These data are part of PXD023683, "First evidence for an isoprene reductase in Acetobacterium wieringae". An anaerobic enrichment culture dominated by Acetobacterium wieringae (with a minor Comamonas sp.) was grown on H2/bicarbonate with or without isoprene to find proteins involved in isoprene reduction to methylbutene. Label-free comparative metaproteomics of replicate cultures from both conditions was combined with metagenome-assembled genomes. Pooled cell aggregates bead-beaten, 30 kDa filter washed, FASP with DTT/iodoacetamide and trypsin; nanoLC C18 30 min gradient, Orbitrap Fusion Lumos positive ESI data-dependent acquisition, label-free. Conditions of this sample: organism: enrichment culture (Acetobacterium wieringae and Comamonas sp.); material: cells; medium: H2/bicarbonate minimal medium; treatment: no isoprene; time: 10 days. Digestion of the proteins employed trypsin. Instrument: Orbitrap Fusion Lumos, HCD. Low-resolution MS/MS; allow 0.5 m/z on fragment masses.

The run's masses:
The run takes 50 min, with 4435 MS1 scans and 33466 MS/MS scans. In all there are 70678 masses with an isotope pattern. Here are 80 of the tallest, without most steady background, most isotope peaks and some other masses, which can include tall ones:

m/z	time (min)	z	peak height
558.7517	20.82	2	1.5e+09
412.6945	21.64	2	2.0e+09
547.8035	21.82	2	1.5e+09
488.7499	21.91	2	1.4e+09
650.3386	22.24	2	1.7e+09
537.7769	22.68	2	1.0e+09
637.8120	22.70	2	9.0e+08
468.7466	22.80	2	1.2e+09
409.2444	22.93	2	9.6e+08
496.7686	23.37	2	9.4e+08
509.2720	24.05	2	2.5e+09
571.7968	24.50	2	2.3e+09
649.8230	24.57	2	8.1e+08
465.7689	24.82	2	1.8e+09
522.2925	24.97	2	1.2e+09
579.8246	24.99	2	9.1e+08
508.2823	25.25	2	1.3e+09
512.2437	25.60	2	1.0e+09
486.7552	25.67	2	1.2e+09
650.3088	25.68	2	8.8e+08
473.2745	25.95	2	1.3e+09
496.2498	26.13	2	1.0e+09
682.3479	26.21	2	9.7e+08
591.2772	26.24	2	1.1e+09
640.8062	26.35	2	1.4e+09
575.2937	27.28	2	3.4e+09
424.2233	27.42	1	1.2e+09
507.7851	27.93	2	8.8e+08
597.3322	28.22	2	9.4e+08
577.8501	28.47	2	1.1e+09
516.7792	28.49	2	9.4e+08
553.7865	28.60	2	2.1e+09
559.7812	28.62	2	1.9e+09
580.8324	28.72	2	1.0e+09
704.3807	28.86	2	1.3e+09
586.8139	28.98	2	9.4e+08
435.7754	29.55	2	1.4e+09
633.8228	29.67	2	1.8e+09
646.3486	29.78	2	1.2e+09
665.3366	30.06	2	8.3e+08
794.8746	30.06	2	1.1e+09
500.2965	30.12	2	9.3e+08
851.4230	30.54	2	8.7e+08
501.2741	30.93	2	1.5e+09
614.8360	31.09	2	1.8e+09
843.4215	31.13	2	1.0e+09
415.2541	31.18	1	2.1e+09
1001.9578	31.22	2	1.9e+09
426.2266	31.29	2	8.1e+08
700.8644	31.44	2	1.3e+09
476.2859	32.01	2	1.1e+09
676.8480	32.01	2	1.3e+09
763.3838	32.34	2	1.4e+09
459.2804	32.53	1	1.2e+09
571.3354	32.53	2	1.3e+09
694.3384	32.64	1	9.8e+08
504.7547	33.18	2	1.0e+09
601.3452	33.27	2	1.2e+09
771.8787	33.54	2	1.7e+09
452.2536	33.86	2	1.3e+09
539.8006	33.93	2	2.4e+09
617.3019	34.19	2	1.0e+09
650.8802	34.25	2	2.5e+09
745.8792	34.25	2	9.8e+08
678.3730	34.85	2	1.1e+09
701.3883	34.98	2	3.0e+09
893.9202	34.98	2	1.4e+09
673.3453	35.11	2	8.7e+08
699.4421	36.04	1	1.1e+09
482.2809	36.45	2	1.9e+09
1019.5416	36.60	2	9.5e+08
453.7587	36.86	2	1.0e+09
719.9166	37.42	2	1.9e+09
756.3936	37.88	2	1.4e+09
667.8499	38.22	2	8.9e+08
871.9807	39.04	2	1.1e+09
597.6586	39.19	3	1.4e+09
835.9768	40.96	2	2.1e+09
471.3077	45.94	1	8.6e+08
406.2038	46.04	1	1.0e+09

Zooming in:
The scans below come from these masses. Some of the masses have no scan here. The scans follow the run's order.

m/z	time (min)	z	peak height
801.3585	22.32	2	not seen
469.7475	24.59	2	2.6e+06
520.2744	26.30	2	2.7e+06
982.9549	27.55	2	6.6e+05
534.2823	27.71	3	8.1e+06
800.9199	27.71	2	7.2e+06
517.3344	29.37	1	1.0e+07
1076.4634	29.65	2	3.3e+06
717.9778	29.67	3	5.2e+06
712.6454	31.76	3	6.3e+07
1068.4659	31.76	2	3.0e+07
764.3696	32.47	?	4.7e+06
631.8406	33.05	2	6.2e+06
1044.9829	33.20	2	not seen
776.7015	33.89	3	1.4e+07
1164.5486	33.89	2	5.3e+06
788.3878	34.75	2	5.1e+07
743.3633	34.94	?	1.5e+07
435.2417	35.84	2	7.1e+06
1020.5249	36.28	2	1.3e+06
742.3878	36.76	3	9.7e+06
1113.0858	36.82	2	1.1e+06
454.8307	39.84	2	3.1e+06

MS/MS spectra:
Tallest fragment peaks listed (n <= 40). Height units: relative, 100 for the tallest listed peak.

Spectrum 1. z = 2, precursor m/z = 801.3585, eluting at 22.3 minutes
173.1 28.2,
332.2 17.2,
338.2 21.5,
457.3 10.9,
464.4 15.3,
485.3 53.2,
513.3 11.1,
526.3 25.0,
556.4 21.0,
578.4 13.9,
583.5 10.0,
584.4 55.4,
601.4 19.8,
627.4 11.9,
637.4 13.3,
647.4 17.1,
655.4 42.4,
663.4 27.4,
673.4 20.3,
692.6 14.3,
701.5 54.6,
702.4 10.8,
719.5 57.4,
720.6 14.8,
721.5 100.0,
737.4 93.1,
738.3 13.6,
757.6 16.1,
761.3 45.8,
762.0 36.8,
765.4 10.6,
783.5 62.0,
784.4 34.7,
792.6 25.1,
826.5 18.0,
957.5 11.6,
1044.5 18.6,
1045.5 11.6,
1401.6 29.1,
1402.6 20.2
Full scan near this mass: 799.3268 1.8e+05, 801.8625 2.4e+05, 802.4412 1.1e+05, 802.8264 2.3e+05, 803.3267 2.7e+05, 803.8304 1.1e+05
Peptide matches:
  SIGGDQSMYHGHGGAK, 0.99
Fragment annotation:
mz,ion
173.1,a2
332.2,y4
526.3,y6
663.4,y7
701.5,y14(2+)
792.6,p-H2O(2+)
826.5,y8
957.5,y9
1044.5,y10
1045.5,y10+i
1401.6,y14
1402.6,y14+i

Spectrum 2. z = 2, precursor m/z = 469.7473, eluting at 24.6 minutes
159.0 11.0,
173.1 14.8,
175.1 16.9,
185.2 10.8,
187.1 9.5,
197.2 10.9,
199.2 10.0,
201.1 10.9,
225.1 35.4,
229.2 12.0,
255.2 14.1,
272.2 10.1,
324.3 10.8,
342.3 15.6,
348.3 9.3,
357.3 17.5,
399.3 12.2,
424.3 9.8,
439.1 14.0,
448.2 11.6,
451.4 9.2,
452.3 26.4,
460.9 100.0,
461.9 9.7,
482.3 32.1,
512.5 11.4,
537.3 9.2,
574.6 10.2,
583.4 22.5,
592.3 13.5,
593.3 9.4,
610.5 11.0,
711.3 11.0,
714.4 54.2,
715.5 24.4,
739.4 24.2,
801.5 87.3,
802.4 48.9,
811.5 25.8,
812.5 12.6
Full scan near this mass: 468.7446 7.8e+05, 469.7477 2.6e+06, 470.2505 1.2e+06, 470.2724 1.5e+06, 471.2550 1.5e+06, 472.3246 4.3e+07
Peptide matches:
  HSMTPIPR, 0.99
Fragment annotation:
mz,ion
175.1,y1
197.2,a2
225.1,b2
255.2,y2-NH3
272.2,y2
439.1,b4-H2O
460.9,p-H2O(2+)
482.3,y4
583.4,y5
714.4,y6
715.5,y6+i
801.5,y7
802.4,y7+i

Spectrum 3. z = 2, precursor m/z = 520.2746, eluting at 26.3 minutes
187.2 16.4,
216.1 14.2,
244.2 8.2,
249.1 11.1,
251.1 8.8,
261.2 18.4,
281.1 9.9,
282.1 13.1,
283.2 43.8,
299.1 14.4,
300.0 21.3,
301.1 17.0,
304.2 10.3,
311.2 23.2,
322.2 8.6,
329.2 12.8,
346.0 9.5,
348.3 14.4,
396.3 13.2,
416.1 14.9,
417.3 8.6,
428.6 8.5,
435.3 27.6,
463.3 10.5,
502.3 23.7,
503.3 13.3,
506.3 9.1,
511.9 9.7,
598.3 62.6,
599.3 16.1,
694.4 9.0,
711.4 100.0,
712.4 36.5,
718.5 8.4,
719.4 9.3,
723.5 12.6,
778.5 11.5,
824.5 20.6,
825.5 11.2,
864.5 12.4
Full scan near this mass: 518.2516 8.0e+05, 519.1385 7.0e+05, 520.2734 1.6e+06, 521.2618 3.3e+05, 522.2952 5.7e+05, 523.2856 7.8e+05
Peptide matches:
  GGTILYSSNK, 0.98
Fragment annotation:
mz,ion
216.1,b3
244.2,y2-NH3
261.2,y2
311.2,b4-H2O
329.2,b4
348.3,y3
435.3,y4
463.3,y8(2+)
598.3,y5
599.3,y5+i
694.4,y6-NH3
711.4,y6
712.4,y6+i
824.5,y7
825.5,y7+i

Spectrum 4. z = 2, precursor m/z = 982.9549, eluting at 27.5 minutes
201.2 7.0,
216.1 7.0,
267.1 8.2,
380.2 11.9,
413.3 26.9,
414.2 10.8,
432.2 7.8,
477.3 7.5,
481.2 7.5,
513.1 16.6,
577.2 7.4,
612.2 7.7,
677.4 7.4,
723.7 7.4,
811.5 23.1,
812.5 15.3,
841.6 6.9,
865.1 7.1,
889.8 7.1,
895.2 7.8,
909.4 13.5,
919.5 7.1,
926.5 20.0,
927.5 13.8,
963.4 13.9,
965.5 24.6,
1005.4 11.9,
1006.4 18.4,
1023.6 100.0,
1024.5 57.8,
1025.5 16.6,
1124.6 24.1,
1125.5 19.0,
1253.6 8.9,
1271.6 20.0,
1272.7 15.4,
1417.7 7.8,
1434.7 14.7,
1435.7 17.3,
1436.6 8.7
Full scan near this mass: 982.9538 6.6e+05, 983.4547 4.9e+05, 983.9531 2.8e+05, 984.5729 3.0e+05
Peptide matches:
  VTNSEYFTPN[+0.9840]GNNIHEK, 0.70
  VTNSEYFTPNGNN[+0.9840]IHEK, 0.10
  VTNSEYFTPNGN[+0.9840]NIHEK, 0.10
Fragment annotation (first sequence):
mz,ion
201.2,b2
413.3,y3
677.4,b6-NH3
811.5,y7
812.5,y7+i
841.6,b7
909.4,y8-NH3
926.5,y8
927.5,y8+i
1005.4,y9-H2O
1023.6,y9
1024.5,y9+i
1124.6,y10
1125.5,y10+i
1253.6,y11-H2O
1271.6,y11
1272.7,y11+i
1417.7,y12-NH3
1434.7,y12

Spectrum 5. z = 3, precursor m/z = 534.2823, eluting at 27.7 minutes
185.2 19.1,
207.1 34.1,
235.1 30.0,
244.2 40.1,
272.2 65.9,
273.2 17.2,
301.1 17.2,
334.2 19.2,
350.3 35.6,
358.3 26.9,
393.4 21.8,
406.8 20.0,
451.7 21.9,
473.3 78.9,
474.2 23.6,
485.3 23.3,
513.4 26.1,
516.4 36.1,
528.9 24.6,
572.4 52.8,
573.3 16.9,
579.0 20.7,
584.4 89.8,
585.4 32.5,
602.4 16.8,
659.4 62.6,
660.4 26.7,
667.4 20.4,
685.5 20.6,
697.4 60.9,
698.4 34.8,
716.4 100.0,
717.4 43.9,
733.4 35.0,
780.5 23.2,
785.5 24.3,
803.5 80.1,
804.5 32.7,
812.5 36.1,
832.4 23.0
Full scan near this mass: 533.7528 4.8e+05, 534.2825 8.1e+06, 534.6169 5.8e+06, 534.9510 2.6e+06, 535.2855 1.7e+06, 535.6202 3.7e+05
Peptide matches:
  IVHYALTSGSVDNPK, 0.99
Fragment annotation:
mz,ion
185.2,a2
244.2,y2
350.3,b3
358.3,y3
393.4,y8-H2O(2+)
473.3,y4
474.2,y4+i
513.4,b4
572.4,y5
573.3,y5+i
584.4,b5
585.4,b5+i
659.4,y6
660.4,y6+i
697.4,b6
698.4,b6+i
716.4,y7
717.4,y7+i
780.5,b7-H2O
785.5,y8-H2O
803.5,y8
804.5,y8+i

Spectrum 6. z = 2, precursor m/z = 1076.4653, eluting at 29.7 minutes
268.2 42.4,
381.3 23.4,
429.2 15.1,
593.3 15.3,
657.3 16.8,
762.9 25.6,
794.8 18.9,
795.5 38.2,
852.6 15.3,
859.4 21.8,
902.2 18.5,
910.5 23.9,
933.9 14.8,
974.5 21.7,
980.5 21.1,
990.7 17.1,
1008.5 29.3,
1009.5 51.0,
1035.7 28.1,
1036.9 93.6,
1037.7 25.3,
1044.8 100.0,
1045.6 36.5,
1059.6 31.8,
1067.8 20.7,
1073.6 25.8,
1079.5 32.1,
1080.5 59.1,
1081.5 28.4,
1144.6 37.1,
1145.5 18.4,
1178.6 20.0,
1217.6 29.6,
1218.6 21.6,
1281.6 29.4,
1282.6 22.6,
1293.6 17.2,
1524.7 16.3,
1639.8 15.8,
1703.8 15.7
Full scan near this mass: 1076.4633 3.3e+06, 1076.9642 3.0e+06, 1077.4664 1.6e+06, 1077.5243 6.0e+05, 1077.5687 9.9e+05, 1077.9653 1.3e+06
Peptide matches:
  ATLYDGSYHAVDSDEM[+15.9949]SFK, 0.99
Fragment annotation:
mz,ion
268.2,b3-H2O
381.3,y3
593.3,a6
657.3,y5
794.8,y14(2+)
852.6,y15(2+)
859.4,y7
933.9,y16(2+)
974.5,y8
990.7,y17(2+)
1008.5,b9
1067.8,p-H2O(2+)
1073.6,y9
1079.5,b10
1144.6,y10
1145.5,y10+i
1178.6,b11
1281.6,y11
1282.6,y11+i
1293.6,b12
1703.8,y15

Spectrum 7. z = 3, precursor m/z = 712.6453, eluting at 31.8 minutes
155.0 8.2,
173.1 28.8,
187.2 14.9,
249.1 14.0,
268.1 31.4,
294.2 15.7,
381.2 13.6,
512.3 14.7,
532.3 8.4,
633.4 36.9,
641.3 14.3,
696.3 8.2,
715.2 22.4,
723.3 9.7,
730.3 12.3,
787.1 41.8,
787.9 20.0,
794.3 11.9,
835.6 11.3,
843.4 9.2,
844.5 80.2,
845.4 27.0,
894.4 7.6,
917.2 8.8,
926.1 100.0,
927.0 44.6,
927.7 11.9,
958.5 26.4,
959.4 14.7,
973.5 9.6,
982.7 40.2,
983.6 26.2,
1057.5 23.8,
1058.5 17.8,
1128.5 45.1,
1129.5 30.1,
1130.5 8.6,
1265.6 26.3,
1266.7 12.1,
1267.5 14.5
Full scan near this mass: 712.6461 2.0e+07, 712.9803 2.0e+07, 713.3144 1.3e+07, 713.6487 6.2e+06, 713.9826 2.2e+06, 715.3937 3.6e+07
Relative to scan 6, this peptide measures about 16.00 Da lighter. Shared peaks include that scan's y3. Moved by the same mass: that scan's y5 to 641.3, y7 to 843.4, y8 to 958.5, y9 to 1057.5, y10 to 1128.5.
Peptide matches:
  ATLYDGSYHAVDSDEMSFK, 0.99
Fragment annotation:
mz,ion
173.1,b2
268.1,b3-H2O
294.2,y2
381.2,y3
512.3,y4
633.4,y11(2+)
641.3,y5
715.2,y12(2+)
787.1,y14(2+)
835.6,y15-H2O(2+)
843.4,y7
844.5,y15(2+)
926.1,y16(2+)
958.5,y8
959.4,y8+i
973.5,y17-H2O(2+)
982.7,y17(2+)
1057.5,y9
1058.5,y9+i
1128.5,y10
1129.5,y10+i
1265.6,y11
1266.7,y11+i

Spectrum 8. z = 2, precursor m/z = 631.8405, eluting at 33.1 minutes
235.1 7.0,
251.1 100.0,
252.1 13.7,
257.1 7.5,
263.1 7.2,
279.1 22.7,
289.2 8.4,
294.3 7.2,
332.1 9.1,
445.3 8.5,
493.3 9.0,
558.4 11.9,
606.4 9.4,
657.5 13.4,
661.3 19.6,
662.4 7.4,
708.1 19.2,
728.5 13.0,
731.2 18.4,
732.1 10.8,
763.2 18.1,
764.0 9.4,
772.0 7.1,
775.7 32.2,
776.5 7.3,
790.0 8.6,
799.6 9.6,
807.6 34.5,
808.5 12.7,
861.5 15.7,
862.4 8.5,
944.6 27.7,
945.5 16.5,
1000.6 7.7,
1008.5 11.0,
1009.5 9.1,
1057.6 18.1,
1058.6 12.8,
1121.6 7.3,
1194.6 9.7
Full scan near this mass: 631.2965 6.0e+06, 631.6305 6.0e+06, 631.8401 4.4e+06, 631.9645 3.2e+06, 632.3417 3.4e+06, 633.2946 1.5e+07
Peptide matches:
  FDSNAAVLLNAK, 0.90
Fragment annotation:
mz,ion
235.1,a2
263.1,b2
332.1,b3-H2O or y3
445.3,y4
558.4,y5
606.4,b6
657.5,y6
728.5,y7
799.6,y8
1000.6,y10

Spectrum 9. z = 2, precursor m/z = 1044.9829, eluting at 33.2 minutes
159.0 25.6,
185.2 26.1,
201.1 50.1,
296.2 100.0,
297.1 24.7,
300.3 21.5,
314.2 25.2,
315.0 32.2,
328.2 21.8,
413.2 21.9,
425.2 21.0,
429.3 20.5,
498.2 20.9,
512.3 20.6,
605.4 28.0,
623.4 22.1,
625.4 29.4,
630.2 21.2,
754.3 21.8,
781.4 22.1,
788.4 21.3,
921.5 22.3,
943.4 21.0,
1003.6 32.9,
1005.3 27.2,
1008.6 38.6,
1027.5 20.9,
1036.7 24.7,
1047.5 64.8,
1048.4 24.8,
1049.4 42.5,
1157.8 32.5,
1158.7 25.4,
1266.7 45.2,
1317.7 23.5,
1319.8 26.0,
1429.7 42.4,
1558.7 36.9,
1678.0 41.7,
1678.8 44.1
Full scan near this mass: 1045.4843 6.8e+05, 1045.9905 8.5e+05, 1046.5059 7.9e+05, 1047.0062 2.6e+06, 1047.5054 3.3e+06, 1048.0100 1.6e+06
Peptide matches: no confident match

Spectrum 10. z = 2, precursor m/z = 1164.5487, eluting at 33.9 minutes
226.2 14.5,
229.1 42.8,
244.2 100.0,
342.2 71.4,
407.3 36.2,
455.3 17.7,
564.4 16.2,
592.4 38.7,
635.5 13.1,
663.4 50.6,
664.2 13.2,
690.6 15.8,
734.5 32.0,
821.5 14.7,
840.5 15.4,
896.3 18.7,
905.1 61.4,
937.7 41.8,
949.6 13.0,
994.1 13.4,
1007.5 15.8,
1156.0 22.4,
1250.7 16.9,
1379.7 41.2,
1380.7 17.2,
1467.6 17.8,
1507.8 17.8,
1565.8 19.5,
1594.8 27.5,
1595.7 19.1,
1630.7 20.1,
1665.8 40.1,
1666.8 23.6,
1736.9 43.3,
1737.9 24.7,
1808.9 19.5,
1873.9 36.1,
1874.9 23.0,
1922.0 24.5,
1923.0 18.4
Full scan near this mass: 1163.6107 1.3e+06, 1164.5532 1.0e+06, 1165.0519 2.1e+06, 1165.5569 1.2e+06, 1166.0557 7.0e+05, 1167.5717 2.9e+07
Peptide matches:
  NNLLHAASGENEEWNELYPK, 0.99
Fragment annotation:
mz,ion
226.2,y2-H2O
229.1,b2
244.2,y2
342.2,b3
407.3,y3
455.3,b4
564.4,a5
592.4,b5
635.5,a6
663.4,b6
664.2,b6+i
690.6,b13(2+)
734.5,b7
821.5,b8
840.5,b15(2+)
905.1,b16(2+)
937.7,y16(2+)
949.6,y7
994.1,y17(2+)
1007.5,b10
1156.0,p-H2O(2+)
1250.7,b12
1379.7,b13
1380.7,b13+i
1507.8,y12
1565.8,b14
1594.8,y13
1595.7,y13+i
1665.8,y14
1666.8,y14+i
1736.9,y15
1737.9,y15+i
1808.9,b16
1873.9,y16
1874.9,y16+i
1922.0,b17
1923.0,b17+i

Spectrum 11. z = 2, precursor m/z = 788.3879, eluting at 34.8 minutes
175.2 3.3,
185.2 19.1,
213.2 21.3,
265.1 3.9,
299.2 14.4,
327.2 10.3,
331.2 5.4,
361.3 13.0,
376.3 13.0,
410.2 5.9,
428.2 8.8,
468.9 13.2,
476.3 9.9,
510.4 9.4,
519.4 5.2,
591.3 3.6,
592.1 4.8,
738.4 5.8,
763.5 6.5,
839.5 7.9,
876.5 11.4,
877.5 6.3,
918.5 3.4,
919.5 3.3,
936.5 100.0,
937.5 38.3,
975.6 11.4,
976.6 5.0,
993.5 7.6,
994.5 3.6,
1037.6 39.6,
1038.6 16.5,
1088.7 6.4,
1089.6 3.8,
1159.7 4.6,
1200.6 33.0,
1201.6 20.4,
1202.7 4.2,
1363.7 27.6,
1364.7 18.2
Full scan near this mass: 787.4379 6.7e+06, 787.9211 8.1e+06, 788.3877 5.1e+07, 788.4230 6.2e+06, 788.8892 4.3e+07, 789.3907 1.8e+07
Peptide matches:
  LVYYTPTFDDSVR, 0.99
Fragment annotation:
mz,ion
175.2,y1
185.2,a2
213.2,b2
361.3,y3
376.3,b3
468.9,y8(2+)
476.3,y4
510.4,y9-H2O(2+)
519.4,y9(2+)
591.3,y5
738.4,y6
839.5,y7
918.5,y8-H2O
936.5,y8
937.5,y8+i
1037.6,y9
1038.6,y9+i
1200.6,y10
1201.6,y10+i
1363.7,y11
1364.7,y11+i

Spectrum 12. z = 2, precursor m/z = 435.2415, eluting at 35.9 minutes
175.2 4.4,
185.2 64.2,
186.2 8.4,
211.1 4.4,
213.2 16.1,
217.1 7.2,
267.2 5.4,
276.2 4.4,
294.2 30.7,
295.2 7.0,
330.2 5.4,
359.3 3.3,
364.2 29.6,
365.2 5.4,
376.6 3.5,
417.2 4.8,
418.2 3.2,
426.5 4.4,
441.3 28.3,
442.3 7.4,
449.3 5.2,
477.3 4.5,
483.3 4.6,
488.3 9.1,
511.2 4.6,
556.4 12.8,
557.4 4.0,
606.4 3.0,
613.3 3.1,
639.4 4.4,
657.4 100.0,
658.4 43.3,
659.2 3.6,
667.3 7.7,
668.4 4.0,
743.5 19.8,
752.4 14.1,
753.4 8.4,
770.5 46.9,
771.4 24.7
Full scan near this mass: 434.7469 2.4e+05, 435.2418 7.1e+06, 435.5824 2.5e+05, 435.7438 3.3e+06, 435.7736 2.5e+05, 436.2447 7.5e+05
Peptide matches:
  VLTDFFK, 0.95
Fragment annotation:
mz,ion
185.2,a2
213.2,b2
276.2,y2-H2O
294.2,y2
441.3,y3
442.3,y3+i
556.4,y4
557.4,y4+i
639.4,y5-H2O
657.4,y5
658.4,y5+i
752.4,y6-H2O
770.5,y6
771.4,y6+i

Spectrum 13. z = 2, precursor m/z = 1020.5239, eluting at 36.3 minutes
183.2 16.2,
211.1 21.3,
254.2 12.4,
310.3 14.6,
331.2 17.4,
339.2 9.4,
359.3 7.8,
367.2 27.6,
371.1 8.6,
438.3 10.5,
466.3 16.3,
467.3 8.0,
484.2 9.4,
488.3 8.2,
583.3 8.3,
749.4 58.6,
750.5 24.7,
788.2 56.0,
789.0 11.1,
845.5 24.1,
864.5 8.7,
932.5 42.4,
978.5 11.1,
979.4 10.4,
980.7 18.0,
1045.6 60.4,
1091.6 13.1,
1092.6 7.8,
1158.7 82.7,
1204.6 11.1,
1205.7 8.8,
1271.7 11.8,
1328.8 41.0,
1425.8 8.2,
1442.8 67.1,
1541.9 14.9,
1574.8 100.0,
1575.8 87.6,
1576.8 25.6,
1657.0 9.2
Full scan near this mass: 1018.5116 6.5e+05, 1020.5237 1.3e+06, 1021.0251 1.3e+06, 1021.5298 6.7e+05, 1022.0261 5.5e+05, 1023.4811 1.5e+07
Peptide matches:
  GVPIVPGTDIINDPNEAYR, 0.90
Fragment annotation:
mz,ion
254.2,b3
339.2,a4
367.2,b4
438.3,a5
466.3,b5
749.4,y6
750.5,y6+i
788.2,y14(2+)
864.5,y7
978.5,y8
1091.6,y9
1092.6,y9+i
1158.7,b12-H2O
1204.6,y10
1205.7,y10+i
1574.8,y14
1575.8,y14+i

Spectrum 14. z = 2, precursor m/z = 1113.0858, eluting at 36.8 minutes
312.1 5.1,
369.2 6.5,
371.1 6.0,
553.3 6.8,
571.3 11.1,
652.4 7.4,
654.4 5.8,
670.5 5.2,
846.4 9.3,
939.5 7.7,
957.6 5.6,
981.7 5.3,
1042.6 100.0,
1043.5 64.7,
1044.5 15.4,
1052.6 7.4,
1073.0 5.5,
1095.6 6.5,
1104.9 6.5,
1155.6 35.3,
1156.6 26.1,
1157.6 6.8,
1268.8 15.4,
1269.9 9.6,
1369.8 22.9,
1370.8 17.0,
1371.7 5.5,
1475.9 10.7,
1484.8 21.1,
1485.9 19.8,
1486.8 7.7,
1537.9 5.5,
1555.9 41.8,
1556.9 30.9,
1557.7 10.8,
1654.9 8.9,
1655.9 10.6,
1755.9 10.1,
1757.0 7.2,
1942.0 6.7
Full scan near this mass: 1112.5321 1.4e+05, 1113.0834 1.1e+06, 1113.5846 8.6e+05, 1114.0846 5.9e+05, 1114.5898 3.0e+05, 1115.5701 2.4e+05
Peptide matches:
  LAVGETVADTLLPVQNEYHR, 0.99
Fragment annotation:
mz,ion
312.1,y2
553.3,b6-H2O
571.3,b6
652.4,b7-H2O
670.5,b7
846.4,y6
939.5,b10-H2O
957.6,b10
1042.6,y8
1043.5,y8+i
1052.6,b11-H2O
1104.9,p-NH3(2+)
1155.6,y9
1156.6,y9+i
1268.8,y10
1269.9,y10+i
1369.8,y11
1370.8,y11+i
1484.8,y12
1485.9,y12+i
1537.9,y13-H2O
1555.9,y13
1556.9,y13+i
1654.9,y14
1655.9,y14+i
1755.9,y15
1757.0,y15+i
1942.0,y17

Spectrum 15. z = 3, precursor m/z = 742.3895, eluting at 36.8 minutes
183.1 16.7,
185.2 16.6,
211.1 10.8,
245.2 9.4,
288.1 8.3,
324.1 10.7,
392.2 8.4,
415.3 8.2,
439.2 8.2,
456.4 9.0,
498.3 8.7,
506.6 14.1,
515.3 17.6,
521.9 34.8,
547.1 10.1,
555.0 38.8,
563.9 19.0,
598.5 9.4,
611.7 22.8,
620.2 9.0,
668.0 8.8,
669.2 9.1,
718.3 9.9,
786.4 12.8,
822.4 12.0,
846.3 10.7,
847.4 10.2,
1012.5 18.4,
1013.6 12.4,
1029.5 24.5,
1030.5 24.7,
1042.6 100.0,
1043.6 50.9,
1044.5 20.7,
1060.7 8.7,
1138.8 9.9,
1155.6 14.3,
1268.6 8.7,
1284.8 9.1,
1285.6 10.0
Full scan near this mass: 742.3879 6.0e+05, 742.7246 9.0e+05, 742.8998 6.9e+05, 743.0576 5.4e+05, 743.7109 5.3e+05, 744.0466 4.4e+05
Same neutral mass as scan 14, in a different charge state and at about the same time. Recurring here: scan 14's y6, y8, y9 and y10.
Peptide matches:
  LAVGETVADTLLPVQNEYHR, 0.90
Fragment annotation:
mz,ion
185.2,b2
521.9,y8(2+)
718.3,y5
846.3,y6
1042.6,y8
1043.6,y8+i
1155.6,y9
1268.6,y10

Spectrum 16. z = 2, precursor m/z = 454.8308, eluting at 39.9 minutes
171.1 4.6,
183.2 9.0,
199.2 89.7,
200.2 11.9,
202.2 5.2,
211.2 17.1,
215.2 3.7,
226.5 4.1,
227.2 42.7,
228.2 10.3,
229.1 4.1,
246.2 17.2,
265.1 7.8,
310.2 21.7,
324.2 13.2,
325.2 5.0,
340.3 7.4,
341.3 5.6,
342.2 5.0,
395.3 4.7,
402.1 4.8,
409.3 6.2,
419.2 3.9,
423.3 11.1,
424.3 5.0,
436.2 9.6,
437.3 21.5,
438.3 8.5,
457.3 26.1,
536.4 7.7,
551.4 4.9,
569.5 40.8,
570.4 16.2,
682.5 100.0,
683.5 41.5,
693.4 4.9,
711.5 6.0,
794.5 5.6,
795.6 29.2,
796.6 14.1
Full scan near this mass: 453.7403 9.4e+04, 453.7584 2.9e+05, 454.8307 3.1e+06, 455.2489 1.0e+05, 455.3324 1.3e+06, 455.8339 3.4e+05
Peptide matches:
  LLILPIVK, 0.99
Fragment annotation:
mz,ion
199.2,a2
227.2,b2
246.2,y2
340.3,b3
551.4,y5-H2O
569.5,y5
570.4,y5+i
682.5,y6
683.5,y6+i
795.6,y7
796.6,y7+i

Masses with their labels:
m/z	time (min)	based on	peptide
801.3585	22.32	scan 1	SIGGDQSMYHGHGGAK
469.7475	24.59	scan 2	HSMTPIPR
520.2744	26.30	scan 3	GGTILYSSNK
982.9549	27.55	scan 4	VTNSEYFTPN[+0.9840]GNNIHEK (site uncertain)
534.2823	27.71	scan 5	IVHYALTSGSVDNPK
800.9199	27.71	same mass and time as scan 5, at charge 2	IVHYALTSGSVDNPK
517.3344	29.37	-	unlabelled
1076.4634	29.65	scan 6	ATLYDGSYHAVDSDEM[+15.9949]SFK
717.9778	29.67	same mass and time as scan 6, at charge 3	ATLYDGSYHAVDSDEM[+15.9949]SFK
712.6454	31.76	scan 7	ATLYDGSYHAVDSDEMSFK
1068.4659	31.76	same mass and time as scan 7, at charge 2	ATLYDGSYHAVDSDEMSFK
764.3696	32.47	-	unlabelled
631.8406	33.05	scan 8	FDSNAAVLLNAK
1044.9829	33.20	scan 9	unlabelled
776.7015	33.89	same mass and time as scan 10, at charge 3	NNLLHAASGENEEWNELYPK
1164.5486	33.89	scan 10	NNLLHAASGENEEWNELYPK
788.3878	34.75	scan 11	LVYYTPTFDDSVR
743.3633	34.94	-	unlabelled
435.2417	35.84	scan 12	VLTDFFK
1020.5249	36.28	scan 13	GVPIVPGTDIINDPNEAYR
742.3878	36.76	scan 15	LAVGETVADTLLPVQNEYHR
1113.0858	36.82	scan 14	LAVGETVADTLLPVQNEYHR
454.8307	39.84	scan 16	LLILPIVK